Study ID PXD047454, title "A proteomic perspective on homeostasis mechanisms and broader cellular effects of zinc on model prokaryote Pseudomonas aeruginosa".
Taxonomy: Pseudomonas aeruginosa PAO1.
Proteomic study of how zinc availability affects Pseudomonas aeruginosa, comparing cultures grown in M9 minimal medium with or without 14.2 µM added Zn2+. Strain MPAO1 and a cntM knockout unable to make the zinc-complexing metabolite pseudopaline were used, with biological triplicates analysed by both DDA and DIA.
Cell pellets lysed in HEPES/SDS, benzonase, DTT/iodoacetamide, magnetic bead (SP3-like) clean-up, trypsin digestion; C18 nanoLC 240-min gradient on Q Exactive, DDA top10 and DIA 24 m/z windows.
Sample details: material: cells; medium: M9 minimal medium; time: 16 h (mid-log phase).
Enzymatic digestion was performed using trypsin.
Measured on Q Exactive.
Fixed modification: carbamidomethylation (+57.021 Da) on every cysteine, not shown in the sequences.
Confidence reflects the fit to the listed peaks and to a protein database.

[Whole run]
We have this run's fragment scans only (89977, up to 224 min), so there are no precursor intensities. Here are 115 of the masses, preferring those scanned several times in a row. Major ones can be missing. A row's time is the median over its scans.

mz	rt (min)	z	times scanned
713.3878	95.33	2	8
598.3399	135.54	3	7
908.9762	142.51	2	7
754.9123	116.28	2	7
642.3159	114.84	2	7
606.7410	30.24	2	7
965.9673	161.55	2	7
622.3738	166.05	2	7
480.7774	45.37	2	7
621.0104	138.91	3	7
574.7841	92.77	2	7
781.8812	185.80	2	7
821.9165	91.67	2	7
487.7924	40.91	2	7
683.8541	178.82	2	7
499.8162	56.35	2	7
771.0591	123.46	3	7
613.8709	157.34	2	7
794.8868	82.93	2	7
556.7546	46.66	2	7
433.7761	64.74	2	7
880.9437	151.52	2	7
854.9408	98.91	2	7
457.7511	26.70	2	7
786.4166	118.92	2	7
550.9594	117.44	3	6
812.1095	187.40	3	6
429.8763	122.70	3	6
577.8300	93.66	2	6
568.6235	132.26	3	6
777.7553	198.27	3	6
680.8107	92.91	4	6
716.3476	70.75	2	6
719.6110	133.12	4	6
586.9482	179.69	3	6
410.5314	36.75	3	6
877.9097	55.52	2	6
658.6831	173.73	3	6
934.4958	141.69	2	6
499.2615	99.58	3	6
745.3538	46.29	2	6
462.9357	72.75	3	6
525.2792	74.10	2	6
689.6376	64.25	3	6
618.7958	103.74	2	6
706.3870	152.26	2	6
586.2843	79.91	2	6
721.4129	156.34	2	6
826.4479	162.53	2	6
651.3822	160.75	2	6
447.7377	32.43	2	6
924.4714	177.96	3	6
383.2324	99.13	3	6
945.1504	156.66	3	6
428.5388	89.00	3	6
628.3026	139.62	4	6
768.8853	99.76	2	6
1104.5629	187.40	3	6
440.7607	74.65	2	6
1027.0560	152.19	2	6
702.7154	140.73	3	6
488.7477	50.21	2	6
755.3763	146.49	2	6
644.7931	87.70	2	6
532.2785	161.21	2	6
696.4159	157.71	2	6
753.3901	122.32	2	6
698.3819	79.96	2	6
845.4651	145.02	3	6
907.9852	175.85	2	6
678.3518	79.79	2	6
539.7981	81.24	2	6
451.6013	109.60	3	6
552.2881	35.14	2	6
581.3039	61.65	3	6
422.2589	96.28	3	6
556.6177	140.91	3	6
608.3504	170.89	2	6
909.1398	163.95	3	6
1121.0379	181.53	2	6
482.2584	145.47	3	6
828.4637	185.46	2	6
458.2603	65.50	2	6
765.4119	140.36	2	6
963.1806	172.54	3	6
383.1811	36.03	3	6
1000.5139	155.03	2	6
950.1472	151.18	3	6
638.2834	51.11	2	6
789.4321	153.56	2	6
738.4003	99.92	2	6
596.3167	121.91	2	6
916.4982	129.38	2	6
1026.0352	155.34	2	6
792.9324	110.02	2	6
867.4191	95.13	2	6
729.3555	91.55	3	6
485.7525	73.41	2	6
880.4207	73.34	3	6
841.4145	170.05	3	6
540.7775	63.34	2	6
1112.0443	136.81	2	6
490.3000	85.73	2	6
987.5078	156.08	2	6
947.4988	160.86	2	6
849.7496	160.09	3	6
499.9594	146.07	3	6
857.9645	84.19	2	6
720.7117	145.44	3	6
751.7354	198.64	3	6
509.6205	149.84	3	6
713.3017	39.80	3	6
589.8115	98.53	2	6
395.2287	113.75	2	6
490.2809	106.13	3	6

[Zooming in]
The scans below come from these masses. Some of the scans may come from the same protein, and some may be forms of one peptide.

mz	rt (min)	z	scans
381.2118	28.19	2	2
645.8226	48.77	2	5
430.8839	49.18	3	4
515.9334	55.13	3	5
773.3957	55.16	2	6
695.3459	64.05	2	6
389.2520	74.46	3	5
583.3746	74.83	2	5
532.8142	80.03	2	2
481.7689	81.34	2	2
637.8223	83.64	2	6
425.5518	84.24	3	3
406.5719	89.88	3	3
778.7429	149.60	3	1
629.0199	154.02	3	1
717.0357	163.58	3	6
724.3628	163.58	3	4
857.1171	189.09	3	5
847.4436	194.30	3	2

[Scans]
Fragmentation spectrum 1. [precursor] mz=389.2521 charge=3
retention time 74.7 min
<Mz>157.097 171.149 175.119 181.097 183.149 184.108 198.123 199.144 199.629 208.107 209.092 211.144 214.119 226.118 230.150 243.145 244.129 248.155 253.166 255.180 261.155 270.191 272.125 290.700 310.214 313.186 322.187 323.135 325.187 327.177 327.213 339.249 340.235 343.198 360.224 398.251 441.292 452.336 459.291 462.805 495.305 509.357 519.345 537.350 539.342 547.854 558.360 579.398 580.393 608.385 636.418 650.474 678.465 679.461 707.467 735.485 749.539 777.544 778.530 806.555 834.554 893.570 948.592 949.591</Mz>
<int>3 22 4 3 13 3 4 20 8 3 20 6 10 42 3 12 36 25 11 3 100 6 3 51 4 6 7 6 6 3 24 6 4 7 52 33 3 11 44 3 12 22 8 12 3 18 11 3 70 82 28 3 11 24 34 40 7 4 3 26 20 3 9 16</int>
Candidates, best first:
#1 AGLRPIVVVNK	confident
Identified fragments: 171.149 = VV-CO internal; 183.149 = PI-CO internal; 199.144 = VV internal; 199.629 = b4 2+; 211.144 = PI internal; 214.119 = VN internal; 230.150 = y4 2+; 243.145 = y2-H2O; 244.129 = y2-NH3; 248.155 = b5 2+; 261.155 = y2; 270.191 = LR internal; 310.214 = PIV internal; 313.186 = VVN internal; 327.213 = GLR internal; 343.198 = y3-NH3; 360.224 = y3; 398.251 = b4; 459.291 = y4; 462.805 = y8 2+; 495.305 = b5; 519.345 = y9 2+; 539.342 = y10-NH3 2+; 547.854 = y10 2+; 558.360 = y5; 580.393 = a6; 608.385 = b6

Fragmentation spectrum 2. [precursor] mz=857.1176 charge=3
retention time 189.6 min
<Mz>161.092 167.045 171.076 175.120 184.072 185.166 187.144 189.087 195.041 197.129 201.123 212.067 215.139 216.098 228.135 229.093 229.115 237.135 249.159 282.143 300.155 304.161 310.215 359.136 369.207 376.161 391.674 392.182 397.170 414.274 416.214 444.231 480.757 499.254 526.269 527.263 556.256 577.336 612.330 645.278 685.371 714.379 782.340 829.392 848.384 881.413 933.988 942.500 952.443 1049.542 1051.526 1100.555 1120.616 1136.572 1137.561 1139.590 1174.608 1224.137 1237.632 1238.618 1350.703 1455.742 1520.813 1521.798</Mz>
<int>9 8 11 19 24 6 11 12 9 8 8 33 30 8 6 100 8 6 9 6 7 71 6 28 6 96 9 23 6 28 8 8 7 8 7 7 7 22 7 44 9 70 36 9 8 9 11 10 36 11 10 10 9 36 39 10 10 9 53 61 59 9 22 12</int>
Candidates, best first:
#1 NNFLTLTSGTGILTSTFSHYGPIK	fairly confident
Identified fragments: 212.067 = b2-NH3; 216.098 = GTG internal; 229.093 = b2; 359.136 = b3-NH3; 376.161 = b3; 414.274 = y4; 577.336 = y5; 685.371 = b6-H2O; 933.988 = y18 2+; 1049.542 = b10; 1136.572 = y10; 1237.632 = y11; 1350.703 = y12; 1520.813 = b15

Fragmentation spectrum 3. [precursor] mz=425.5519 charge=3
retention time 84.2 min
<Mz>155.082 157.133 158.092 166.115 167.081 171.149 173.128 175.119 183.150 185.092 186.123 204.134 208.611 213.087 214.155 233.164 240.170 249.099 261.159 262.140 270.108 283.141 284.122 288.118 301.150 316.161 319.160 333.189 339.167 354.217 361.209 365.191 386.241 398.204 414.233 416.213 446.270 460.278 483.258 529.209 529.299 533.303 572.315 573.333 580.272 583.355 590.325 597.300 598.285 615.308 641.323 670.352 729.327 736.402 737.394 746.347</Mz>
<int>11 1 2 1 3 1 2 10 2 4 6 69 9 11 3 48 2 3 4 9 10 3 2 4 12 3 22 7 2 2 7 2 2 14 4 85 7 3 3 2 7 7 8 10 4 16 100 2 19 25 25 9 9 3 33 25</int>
Candidates, best first:
#1 KGDLSNMIPDGK	confident
Identified fragments: 185.092 = PD-CO internal; 186.123 = b2; 204.134 = y2; 208.611 = y4 2+; 213.087 = PD internal; 270.108 = PDG internal; 283.141 = b3-H2O; 284.122 = b3-NH3; 301.150 = b3; 319.160 = y3; 386.241 = a4; 398.204 = y4-H2O; 414.233 = b4; 416.213 = y4; 483.258 = b5-H2O; 529.299 = y5; 597.300 = b6-H2O; 598.285 = b6-NH3; 615.308 = b6; 729.327 = b7-NH3; 746.347 = b7

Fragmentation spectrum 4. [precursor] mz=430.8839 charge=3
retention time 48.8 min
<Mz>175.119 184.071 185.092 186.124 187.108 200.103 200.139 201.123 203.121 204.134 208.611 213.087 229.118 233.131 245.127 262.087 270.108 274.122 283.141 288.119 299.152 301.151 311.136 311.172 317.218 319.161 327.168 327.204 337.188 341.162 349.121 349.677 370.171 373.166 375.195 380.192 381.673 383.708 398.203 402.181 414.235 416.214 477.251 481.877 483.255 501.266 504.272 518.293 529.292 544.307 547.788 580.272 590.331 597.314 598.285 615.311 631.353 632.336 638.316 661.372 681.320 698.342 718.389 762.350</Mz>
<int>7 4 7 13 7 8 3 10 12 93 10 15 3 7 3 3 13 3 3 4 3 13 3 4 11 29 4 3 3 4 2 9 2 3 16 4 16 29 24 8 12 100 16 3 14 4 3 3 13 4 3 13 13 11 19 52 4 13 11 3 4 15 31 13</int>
Relative to scan 3, this peptide measures about 16.00 Da heavier. Shared peaks include that scan's b2, b3, b4, b6, y2, y3, y4 and y4 2+. Moved by the same mass: that scan's b7 to 762.350.
Candidates, best first:
#1 KGDLSNM(ox)IPDGK	confident
Identified fragments: 185.092 = PD-CO internal; 186.124 = b2; 187.108 = y2-NH3; 201.123 = LS internal; 204.134 = y2; 208.611 = y4 2+; 213.087 = PD internal; 229.118 = DL internal; 262.087 = NM(ox) internal; 270.108 = PDG internal; 283.141 = b3-H2O; 299.152 = b6-H2O 2+; 301.151 = b3; 319.161 = y3; 349.121 = SNM(ox) internal; 373.166 = b7-NH3 2+; 381.673 = b7 2+; 398.203 = y4-H2O; 414.235 = b4; 416.214 = y4; 483.255 = b5-H2O; 501.266 = b5; 598.285 = b6-NH3; 615.311 = b6; 762.350 = b7

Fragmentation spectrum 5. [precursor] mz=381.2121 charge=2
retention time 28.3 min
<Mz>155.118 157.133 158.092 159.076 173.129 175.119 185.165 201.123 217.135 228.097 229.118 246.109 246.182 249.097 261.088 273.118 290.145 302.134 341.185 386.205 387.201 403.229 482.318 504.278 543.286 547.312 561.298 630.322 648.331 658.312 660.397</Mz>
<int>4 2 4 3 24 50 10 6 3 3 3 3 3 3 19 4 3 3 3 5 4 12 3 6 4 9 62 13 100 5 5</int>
Candidates, best first:
#1 LSGTLDR	confident
Identified fragments: 158.092 = y1-NH3; 159.076 = GT internal; 173.129 = a2; 175.119 = y1; 201.123 = b2; 228.097 = SGT-H2O internal; 229.118 = LD internal; 246.109 = SGT internal; 273.118 = y2-NH3; 290.145 = y2; 341.185 = b4-H2O; 386.205 = y3-NH3; 403.229 = y3; 504.278 = y4; 543.286 = y5-H2O; 561.298 = y5; 630.322 = y6-H2O; 648.331 = y6

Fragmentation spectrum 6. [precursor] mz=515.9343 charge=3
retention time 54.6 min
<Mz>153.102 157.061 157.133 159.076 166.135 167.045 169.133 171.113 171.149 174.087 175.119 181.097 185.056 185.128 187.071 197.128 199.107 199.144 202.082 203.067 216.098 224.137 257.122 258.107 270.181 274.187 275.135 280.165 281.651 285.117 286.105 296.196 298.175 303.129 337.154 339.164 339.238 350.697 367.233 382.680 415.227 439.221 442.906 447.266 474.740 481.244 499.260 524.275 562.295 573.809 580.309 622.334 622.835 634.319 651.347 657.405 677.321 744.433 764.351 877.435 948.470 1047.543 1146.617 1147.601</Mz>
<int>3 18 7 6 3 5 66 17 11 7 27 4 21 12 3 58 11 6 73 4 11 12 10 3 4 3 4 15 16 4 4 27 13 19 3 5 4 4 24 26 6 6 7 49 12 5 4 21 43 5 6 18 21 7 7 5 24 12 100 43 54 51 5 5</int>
Candidates, best first:
#1 SNTPVVAISDDGSKR	confident
Identified fragments: 157.133 = AI-CO internal; 169.133 = PV-CO internal; 171.113 = VA internal; 171.149 = VV-CO internal; 174.087 = a2; 175.119 = y1; 181.097 = TP-H2O internal; 185.056 = b2-NH3; 185.128 = AI internal; 197.128 = PV internal; 199.107 = TP internal; 199.144 = VV internal; 202.082 = b2; 203.067 = SD internal; 216.098 = NT internal; 224.137 = y4 2+; 270.181 = VVA internal; 275.135 = a3; 280.165 = TPV-H2O internal; 281.651 = y5 2+; 285.117 = b3-H2O; 286.105 = b3-NH3; 296.196 = PVV internal; 298.175 = TPV internal; 303.129 = b3; 339.164 = y6 2+; 367.233 = PVVA internal; 382.680 = y7 2+; 415.227 = y12 3+; 439.221 = y8 2+; 447.266 = y4; 474.740 = y9 2+; 481.244 = b5-H2O; 524.275 = y10 2+; 562.295 = y5; 573.809 = y11 2+; 580.309 = b6-H2O; 622.334 = y12 2+; 622.835 = y12 2+ isotope; 651.347 = b7-H2O; 677.321 = y6; 764.351 = y7; 877.435 = y8; 948.470 = y9; 1047.543 = y10; 1146.617 = y11

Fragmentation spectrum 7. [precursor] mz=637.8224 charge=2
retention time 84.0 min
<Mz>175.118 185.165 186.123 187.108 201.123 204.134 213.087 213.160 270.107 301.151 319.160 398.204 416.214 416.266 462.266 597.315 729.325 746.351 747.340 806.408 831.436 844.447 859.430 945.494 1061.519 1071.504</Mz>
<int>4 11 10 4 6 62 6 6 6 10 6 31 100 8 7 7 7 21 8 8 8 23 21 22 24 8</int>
The same neutral mass as scan 3, at another charge and at about the same time. Shared peaks include that scan's b2, b3, b7, y2, y3 and y4.
Candidates, best first:
#1 KGDLSNMIPDGK	confident
Identified fragments: 186.123 = b2; 187.108 = y2-NH3; 201.123 = LS internal; 204.134 = y2; 213.087 = PD internal; 270.107 = PDG internal; 301.151 = b3; 319.160 = y3; 398.204 = y4-H2O; 416.214 = y4; 729.325 = b7-NH3; 746.351 = b7; 831.436 = a8; 859.430 = b8; 1071.504 = b10

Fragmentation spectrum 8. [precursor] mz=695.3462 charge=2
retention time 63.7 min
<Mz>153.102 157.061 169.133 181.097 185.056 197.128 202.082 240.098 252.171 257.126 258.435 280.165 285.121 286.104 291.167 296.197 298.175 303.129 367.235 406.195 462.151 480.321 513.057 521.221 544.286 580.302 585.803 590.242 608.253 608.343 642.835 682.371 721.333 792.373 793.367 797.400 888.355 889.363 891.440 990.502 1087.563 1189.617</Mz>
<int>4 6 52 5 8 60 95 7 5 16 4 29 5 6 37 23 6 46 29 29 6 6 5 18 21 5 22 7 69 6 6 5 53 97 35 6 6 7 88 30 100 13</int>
Against scan 6, the neutral mass is about 156.10 Da lighter. The peaks in common include scan 6's b2 and b3. Shifted by that mass: that scan's y4 to 291.167 (y3 here), y5 to 406.195 (y4 here), y6 to 521.221 (y5 here), y7 to 608.253 (y6 here), y8 to 721.333 (y7 here).
Candidates, best first:
#1 SNTPVVAISDDGSK	confident
Identified fragments: 169.133 = PV-CO internal; 185.056 = b2-NH3; 197.128 = PV internal; 202.082 = b2; 280.165 = TPV-H2O internal; 285.121 = b3-H2O; 286.104 = b3-NH3; 291.167 = y3; 296.197 = PVV internal; 298.175 = TPV internal; 303.129 = b3; 367.235 = PVVA internal; 406.195 = y4; 480.321 = PVVAI internal; 521.221 = y5; 544.286 = y11 2+; 580.302 = b6-H2O; 585.803 = y12-H2O 2+; 590.242 = y6-H2O; 608.253 = y6; 721.333 = y7; 792.373 = y8; 891.440 = y9; 990.502 = y10; 1087.563 = y11

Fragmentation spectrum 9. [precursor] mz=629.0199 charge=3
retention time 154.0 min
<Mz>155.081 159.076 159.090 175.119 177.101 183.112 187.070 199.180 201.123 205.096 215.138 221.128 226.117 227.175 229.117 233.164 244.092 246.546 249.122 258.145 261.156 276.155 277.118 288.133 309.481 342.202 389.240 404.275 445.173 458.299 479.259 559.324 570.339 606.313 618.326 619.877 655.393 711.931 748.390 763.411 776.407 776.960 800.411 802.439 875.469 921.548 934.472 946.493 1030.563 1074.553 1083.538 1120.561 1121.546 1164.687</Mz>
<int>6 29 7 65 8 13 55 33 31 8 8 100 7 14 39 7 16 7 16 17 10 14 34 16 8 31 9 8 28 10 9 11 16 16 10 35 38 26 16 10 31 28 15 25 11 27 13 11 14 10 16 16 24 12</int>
Candidates, best first:
#1 EGFELAVGRPEVVIIEK	fairly confident
Identified fragments: 159.076 = a2; 187.070 = b2; 258.145 = y2-H2O; 276.155 = y2; 389.240 = y3; 445.173 = b4-H2O; 570.339 = y10 2+; 619.877 = y11 2+; 655.393 = y12 2+; 711.931 = y13 2+

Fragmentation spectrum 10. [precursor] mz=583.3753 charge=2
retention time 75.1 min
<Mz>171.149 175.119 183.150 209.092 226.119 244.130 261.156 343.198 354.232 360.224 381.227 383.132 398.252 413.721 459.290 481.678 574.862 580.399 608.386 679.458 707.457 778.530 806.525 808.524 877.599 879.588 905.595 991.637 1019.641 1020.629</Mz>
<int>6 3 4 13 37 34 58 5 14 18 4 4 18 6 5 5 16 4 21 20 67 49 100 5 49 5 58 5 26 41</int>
The same neutral mass as scan 1, at another charge and at about the same time. The peaks in common include scan 1's b4, b6, y2, y3 and y4.
Candidates, best first:
#1 AGLRPIVVVNK	confident
Identified fragments: 244.130 = y2-NH3; 261.156 = y2; 343.198 = y3-NH3; 354.232 = b7 2+; 360.224 = y3; 381.227 = b4-NH3; 398.252 = b4; 459.290 = y4; 574.862 = parent-NH3 2+; 608.386 = b6; 679.458 = a7; 707.457 = b7; 778.530 = a8; 806.525 = b8; 877.599 = a9; 905.595 = b9; 991.637 = a10; 1019.641 = b10

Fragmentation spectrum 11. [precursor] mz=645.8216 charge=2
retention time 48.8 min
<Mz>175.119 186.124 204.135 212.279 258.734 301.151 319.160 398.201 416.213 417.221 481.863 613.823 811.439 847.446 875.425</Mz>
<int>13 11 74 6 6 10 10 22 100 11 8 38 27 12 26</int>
Same neutral mass as scan 4, at another charge and at about the same time. Shared peaks include scan 4's b2, b3, y2, y3 and y4.
Candidates, best first:
#1 KGDLSNM(ox)IPDGK	fairly confident
Identified fragments: 186.124 = b2; 204.135 = y2; 301.151 = b3; 319.160 = y3; 398.201 = y4-H2O; 416.213 = y4; 613.823 = parent-CH4SO 2+; 875.425 = b8

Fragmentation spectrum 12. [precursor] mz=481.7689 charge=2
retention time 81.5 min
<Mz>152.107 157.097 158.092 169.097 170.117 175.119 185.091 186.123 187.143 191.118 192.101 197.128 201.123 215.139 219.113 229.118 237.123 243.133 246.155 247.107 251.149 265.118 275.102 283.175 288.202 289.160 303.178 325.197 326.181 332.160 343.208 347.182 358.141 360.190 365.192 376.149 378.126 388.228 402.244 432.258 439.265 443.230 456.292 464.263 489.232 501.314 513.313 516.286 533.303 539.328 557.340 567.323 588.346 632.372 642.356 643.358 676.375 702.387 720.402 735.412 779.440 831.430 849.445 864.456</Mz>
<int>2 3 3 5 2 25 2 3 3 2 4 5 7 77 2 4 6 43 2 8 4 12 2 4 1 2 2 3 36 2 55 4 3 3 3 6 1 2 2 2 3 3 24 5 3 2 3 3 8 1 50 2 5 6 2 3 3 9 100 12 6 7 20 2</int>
Candidates, best first:
#1 LEYTIPAR	confident
Identified fragments: 158.092 = y1-NH3; 169.097 = PA internal; 175.119 = y1; 215.139 = a2; 237.123 = YT-CO internal; 243.133 = b2; 246.155 = y2; 247.107 = YT-H2O internal; 265.118 = YT internal; 325.197 = y3-H2O; 326.181 = y3-NH3; 343.208 = y3; 439.265 = y4-NH3; 456.292 = y4; 489.232 = b4-H2O; 539.328 = y5-H2O; 557.340 = y5; 702.387 = y6-H2O; 720.402 = y6; 831.430 = y7-H2O; 849.445 = y7
Probably mixed in: SPFVTSGLR (2+, m/z 482.27): 185.091 = b2; 288.202 = y2; 332.160 = b3; 432.258 = y4; 533.303 = y5; 632.372 = y6; 779.440 = y7

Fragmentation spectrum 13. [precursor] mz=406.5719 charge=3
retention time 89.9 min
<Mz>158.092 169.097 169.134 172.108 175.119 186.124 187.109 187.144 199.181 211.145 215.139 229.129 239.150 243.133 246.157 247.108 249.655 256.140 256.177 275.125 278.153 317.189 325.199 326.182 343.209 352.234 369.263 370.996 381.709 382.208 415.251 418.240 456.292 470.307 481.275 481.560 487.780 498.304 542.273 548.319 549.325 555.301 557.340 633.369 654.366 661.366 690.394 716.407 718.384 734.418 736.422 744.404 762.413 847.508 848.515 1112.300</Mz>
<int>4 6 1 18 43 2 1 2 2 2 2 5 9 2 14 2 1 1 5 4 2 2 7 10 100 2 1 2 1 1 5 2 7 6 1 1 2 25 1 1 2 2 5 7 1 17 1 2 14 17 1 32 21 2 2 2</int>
Relative to scan 12, this peptide measures about 255.17 Da heavier. Shared peaks include that scan's y1, y2, y3, y4 and y5. Moved by the same mass: scan 12's b2 to 498.304 (b4 here).
Candidates, best first:
#1 VRLEYTIPAR	confident
Identified fragments: 158.092 = y1-NH3; 169.097 = PA internal; 172.108 = y3 2+; 175.119 = y1; 187.144 = TI-CO internal; 211.145 = IP internal; 215.139 = TI internal; 229.129 = y2-NH3; 239.150 = b2-NH3; 243.133 = LE internal; 246.157 = y2; 249.655 = b4 2+; 256.177 = b2; 325.199 = y3-H2O; 326.182 = y3-NH3; 343.209 = y3; 352.234 = b3-NH3; 369.263 = b3; 381.709 = b6 2+; 456.292 = y4; 470.307 = a4; 481.275 = b4-NH3; 498.304 = b4; 557.340 = y5; 633.369 = a5; 661.366 = b5; 734.418 = a6; 744.404 = b6-H2O; 762.413 = b6

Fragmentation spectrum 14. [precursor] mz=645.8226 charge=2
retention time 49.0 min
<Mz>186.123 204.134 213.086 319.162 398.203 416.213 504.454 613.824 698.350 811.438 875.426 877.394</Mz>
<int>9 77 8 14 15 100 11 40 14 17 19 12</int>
The same neutral mass as scan 4, at another charge and at about the same time. Shared peaks include that scan's b2, y2, y3 and y4.
Candidates, best first:
#1 KGDLSNM(ox)IPDGK	fairly confident
Identified fragments: 186.123 = b2; 204.134 = y2; 213.086 = PD internal; 319.162 = y3; 398.203 = y4-H2O; 416.213 = y4; 613.824 = parent-CH4SO 2+; 698.350 = b7-CH4SO; 875.426 = b8

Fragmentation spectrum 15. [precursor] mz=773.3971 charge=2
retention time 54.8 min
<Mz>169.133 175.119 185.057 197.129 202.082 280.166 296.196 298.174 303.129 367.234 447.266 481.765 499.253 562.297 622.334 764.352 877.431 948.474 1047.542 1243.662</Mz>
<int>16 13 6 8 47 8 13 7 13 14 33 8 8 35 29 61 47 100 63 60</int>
The same neutral mass as scan 6, at another charge and at about the same time. Recurring here: scan 6's y1, y4, y5, y7, y8, y9, y10 and y12 2+.
Candidates, best first:
#1 SNTPVVAISDDGSKR	confident
Identified fragments: 169.133 = PV-CO internal; 175.119 = y1; 185.057 = b2-NH3; 197.129 = PV internal; 202.082 = b2; 280.166 = TPV-H2O internal; 296.196 = PVV internal; 298.174 = TPV internal; 303.129 = b3; 367.234 = PVVA internal; 447.266 = y4; 499.253 = b5; 562.297 = y5; 622.334 = y12 2+; 764.352 = y7; 877.431 = y8; 948.474 = y9; 1047.542 = y10; 1243.662 = y12

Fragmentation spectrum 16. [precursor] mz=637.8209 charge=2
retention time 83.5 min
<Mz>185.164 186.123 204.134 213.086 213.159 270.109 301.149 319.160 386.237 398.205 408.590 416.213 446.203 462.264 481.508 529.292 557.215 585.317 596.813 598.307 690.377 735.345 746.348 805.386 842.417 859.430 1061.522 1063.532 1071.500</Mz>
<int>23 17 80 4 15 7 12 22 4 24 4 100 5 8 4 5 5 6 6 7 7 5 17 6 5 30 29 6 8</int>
Same precursor as scan 7. The peaks in common include scan 7's b2, b3, b7, b8, b10, y2, y3 and y4.
Candidates, best first:
#1 KGDLSNMIPDGK	confident
Identified fragments: 186.123 = b2; 204.134 = y2; 213.086 = PD internal; 270.109 = PDG internal; 301.149 = b3; 319.160 = y3; 398.205 = y4-H2O; 416.213 = y4; 446.203 = LSNM internal; 529.292 = y5; 746.348 = b7; 859.430 = b8; 1071.500 = b10

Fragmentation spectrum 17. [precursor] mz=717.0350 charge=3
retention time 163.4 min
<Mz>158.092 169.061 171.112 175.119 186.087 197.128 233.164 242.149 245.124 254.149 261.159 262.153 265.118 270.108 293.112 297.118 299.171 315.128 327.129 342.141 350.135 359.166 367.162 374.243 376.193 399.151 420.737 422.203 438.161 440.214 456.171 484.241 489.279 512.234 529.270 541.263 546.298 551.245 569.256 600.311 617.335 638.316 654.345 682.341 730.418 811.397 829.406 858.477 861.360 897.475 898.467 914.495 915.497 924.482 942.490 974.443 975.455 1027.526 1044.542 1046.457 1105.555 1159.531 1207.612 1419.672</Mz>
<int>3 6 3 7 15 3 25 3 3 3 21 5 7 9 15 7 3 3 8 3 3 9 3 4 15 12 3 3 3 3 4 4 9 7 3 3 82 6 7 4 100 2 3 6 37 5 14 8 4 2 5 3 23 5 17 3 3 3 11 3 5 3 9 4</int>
Candidates, best first:
#1 LFLGPGDEIYEGQLAGINSR	confident
Identified fragments: 158.092 = y1-NH3; 171.112 = LG internal; 175.119 = y1; 186.087 = GQ internal; 233.164 = a2; 242.149 = QL internal; 245.124 = y2-NH3; 261.159 = b2; 262.153 = y2; 265.118 = YE-CO internal; 270.108 = PGD internal; 293.112 = YE internal; 297.118 = EGQ-H2O internal; 299.171 = GQL internal; 315.128 = EGQ internal; 327.129 = GPGD internal; 350.135 = YEG internal; 359.166 = y3-NH3; 374.243 = b3; 376.193 = y3; 399.151 = PGDE internal; 420.737 = y8-H2O 2+; 489.279 = y4; 512.234 = PGDEI internal; 529.270 = y5-NH3; 546.298 = y5; 600.311 = y6-NH3; 617.335 = y6; 730.418 = y7; 811.397 = y15 2+; 829.406 = b8; 858.477 = y8; 898.467 = y9-NH3; 914.495 = a9; 915.497 = y9; 924.482 = b9-H2O; 942.490 = b9; 1044.542 = y10; 1105.555 = b10; 1207.612 = y11; 1419.672 = b13

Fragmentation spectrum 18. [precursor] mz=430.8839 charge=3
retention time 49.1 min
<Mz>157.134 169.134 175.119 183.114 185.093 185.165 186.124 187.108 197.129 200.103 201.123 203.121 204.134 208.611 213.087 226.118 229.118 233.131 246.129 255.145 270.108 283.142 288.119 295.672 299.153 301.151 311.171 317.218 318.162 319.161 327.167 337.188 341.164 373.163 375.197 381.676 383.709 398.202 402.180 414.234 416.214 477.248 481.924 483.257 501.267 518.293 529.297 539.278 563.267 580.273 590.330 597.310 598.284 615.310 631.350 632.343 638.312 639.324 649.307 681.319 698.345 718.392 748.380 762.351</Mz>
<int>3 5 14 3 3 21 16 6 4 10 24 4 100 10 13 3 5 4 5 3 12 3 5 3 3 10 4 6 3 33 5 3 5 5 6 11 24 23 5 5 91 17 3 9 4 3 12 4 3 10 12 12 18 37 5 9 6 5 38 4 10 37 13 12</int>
Same precursor as scan 4 and at about the same time. Shared peaks include that scan's b5, b6, b7, b7 2+, y2, y3, y4 and y4 2+.
Candidates, best first:
#1 KGDLSNM(ox)IPDGK	confident
Identified fragments: 183.114 = LS-H2O internal; 185.093 = PD-CO internal; 186.124 = b2; 187.108 = y2-NH3; 201.123 = LS internal; 204.134 = y2; 208.611 = y4 2+; 213.087 = PD internal; 229.118 = DL internal; 270.108 = PDG internal; 283.142 = b3-H2O; 299.153 = b6-H2O 2+; 301.151 = b3; 319.161 = y3; 373.163 = b7-NH3 2+; 381.676 = b7 2+; 398.202 = y4-H2O; 414.234 = b4; 416.214 = y4; 483.257 = b5-H2O; 501.267 = b5; 529.297 = y5; 598.284 = b6-NH3; 615.310 = b6; 698.345 = b7-CH4SO; 762.351 = b7

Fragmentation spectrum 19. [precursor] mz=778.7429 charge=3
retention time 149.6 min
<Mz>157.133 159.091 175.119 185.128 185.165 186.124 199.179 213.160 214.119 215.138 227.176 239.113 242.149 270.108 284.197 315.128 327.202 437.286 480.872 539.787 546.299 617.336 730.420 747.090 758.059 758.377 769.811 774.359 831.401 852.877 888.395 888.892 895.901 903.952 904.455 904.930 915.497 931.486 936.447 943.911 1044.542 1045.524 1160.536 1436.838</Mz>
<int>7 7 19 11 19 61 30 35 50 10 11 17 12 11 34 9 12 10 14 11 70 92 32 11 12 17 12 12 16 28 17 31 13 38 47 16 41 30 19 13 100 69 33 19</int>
Relative to scan 17, the neutral mass is about 185.12 Da heavier. Recurring here: scan 17's y1, y5, y6, y7, y9 and y10.
Candidates, best first:
#1 GKLFLGPGDEIYEGQLAGINSR	fairly confident
Identified fragments: 175.119 = y1; 186.124 = b2; 242.149 = LAG internal; 270.108 = PGD internal; 315.128 = EGQ internal; 546.299 = y5; 617.336 = y6; 730.420 = y7; 915.497 = y9; 1044.542 = y10

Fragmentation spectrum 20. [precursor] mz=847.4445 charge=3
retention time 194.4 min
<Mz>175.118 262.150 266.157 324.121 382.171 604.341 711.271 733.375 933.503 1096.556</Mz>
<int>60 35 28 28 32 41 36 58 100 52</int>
Candidates, best first:
#1 QNGVLVSMATGTALTYSLETLQSR	fairly confident
Identified fragments: 175.118 = y1; 262.150 = y2; 382.171 = b4-NH3; 604.341 = y5; 733.375 = y6; 933.503 = y8; 1096.556 = y9

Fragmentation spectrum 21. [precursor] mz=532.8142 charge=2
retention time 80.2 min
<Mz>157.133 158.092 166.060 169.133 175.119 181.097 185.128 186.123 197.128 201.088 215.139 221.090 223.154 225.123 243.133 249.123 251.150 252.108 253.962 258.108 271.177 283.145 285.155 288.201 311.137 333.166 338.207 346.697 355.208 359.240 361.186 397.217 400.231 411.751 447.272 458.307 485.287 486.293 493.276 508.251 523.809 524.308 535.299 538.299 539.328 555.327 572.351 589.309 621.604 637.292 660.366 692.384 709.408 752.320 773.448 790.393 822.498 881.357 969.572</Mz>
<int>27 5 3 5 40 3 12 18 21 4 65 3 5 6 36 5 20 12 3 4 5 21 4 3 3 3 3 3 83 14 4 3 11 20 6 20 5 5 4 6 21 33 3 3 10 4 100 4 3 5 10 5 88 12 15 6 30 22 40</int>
Candidates, best first:
#1 ELLHNVALR	confident
Identified fragments: 157.133 = AL-CO internal; 158.092 = y1-NH3; 175.119 = y1; 185.128 = AL internal; 215.139 = a2; 223.154 = LH-CO internal; 225.123 = b2-H2O; 243.133 = b2; 251.150 = LH internal; 252.108 = HN internal; 271.177 = y2-NH3; 285.155 = NVA internal; 288.201 = y2; 338.207 = b3-H2O; 346.697 = y6-NH3 2+; 355.208 = y6 2+; 359.240 = y3; 411.751 = y7 2+; 458.307 = y4; 493.276 = b4; 523.809 = parent-H2O 2+; 555.327 = y5-NH3; 572.351 = y5; 589.309 = b5-H2O; 692.384 = y6-NH3; 709.408 = y6; 822.498 = y7

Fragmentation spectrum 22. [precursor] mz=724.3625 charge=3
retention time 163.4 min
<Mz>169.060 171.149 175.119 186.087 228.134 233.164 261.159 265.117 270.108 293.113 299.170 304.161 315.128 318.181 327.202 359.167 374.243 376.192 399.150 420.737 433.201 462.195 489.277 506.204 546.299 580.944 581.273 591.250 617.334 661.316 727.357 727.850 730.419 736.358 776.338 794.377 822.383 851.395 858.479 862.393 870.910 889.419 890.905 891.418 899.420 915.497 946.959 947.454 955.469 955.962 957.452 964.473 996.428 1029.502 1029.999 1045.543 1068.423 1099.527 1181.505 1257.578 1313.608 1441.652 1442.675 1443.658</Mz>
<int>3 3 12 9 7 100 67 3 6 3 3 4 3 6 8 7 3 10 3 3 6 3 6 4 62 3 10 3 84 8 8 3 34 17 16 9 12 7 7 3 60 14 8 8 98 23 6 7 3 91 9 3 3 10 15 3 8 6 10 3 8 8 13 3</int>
Relative to scan 17, the neutral mass is about 21.98 Da heavier. Recurring here: that scan's y1, y3, y4, y5, y6, y7, y8 and y9. Shifted by that mass, divided by the ion's charge: that scan's b8 to 851.395, b9 to 964.473, b13 to 1441.652, y15 2+ to 822.383.
Candidates, best first:
#1 LFLGPGDEIYEGQLAGINSR and a sodium ion in place of a proton (+21.982 Da), position not fixed by the fragments	fairly confident
Identified fragments: 175.119 = y1; 186.087 = GQ internal; 228.134 = IN internal; 233.164 = a2; 261.159 = b2; 265.117 = E(na)I internal; 270.108 = PGD internal; 293.113 = YE internal; 299.170 = GQL internal; 315.128 = EGQ internal; 318.181 = FLG internal; 359.167 = y3-NH3; 374.243 = b3; 376.192 = y3; 420.737 = y8-H2O 2+; 489.277 = y4; 546.299 = y5; 617.334 = y6; 727.357 = y13-H2O 2+; 727.850 = y13-NH3 2+; 730.419 = y7; 736.358 = y13 2+; 822.383 = y15 2+; 851.395 = b8; 858.479 = y8; 862.393 = y16-NH3 2+; 870.910 = y16 2+; 890.905 = y17-NH3 2+; 899.420 = y17 2+; 915.497 = y9; 946.959 = y18-H2O 2+; 947.454 = y18-NH3 2+; 955.962 = y18 2+; 964.473 = b9; 1029.502 = y19 2+; 1029.999 = y19 2+ isotope; 1313.608 = b12; 1441.652 = b13

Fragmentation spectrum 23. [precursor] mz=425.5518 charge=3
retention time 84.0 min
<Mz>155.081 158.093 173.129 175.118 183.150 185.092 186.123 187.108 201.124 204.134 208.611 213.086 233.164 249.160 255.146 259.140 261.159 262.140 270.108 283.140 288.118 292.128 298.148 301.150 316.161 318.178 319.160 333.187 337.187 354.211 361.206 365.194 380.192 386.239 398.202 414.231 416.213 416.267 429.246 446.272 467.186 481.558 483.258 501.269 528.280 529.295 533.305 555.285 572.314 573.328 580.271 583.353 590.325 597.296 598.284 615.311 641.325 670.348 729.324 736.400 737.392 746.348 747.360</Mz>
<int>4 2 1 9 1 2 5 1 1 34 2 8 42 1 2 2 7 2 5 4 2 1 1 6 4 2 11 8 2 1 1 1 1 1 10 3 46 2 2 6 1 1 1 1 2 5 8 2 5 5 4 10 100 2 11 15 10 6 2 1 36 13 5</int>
The same precursor as scan 3 and at about the same time. Shared peaks include scan 3's b4, b6, b7, y2, y3, y4, y4 2+ and y5.
Candidates, best first:
#1 KGDLSNMIPDGK	confident
Identified fragments: 186.123 = b2; 187.108 = y2-NH3; 204.134 = y2; 208.611 = y4 2+; 270.108 = PDG internal; 283.140 = b3-H2O; 301.150 = b3; 319.160 = y3; 386.239 = a4; 398.202 = y4-H2O; 414.231 = b4; 416.213 = y4; 483.258 = b5-H2O; 501.269 = b5; 529.295 = y5; 597.296 = b6-H2O; 598.284 = b6-NH3; 615.311 = b6; 729.324 = b7-NH3; 746.348 = b7
Probably mixed in: LFGSIGTR (2+, m/z 425.74): 175.118 = y1; 261.159 = b2; 318.178 = b3; 333.187 = y3; 446.272 = y4; 533.305 = y5; 590.325 = y6; 737.392 = y7

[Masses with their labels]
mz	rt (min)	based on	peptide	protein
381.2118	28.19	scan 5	LSGTLDR	typA
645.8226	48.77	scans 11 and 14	KGDLSNM(ox)IPDGK	typA
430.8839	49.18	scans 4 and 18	KGDLSNM(ox)IPDGK	typA
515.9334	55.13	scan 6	SNTPVVAISDDGSKR	typA
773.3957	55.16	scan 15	SNTPVVAISDDGSKR	typA
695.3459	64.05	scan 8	SNTPVVAISDDGSK	typA
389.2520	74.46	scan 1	AGLRPIVVVNK	typA
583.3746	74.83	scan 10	AGLRPIVVVNK	typA
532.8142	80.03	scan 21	ELLHNVALR	typA
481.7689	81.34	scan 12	LEYTIPAR	typA
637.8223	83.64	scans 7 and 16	KGDLSNMIPDGK	typA
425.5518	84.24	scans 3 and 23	KGDLSNMIPDGK	typA
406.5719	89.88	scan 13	VRLEYTIPAR	typA
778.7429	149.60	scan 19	GKLFLGPGDEIYEGQLAGINSR	typA
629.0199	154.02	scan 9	EGFELAVGRPEVVIIEK	typA
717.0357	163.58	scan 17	LFLGPGDEIYEGQLAGINSR	typA
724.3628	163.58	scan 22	LFLGPGDEIYEGQLAGINSR and a sodium ion in place of a proton (+21.982 Da), position not fixed by the fragments	typA
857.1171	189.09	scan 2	NNFLTLTSGTGILTSTFSHYGPIK	typA
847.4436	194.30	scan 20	QNGVLVSMATGTALTYSLETLQSR	typA

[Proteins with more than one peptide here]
- Scans 1, 2, 3, 4, 5, 6, 7, 8, 9, 10, 11, 12, 13, 14, 15, 16, 17, 18, 19, 20, 21, 22 and 23: 13 peptides of Large ribosomal subunit assembly factor BipA (typA, Q9HU67). These scans cover residues 28-34, 119-129, 233-247, 338-346, 376-392, 423-434, 437-446, 453-476 and 484-529 of its 605 residues.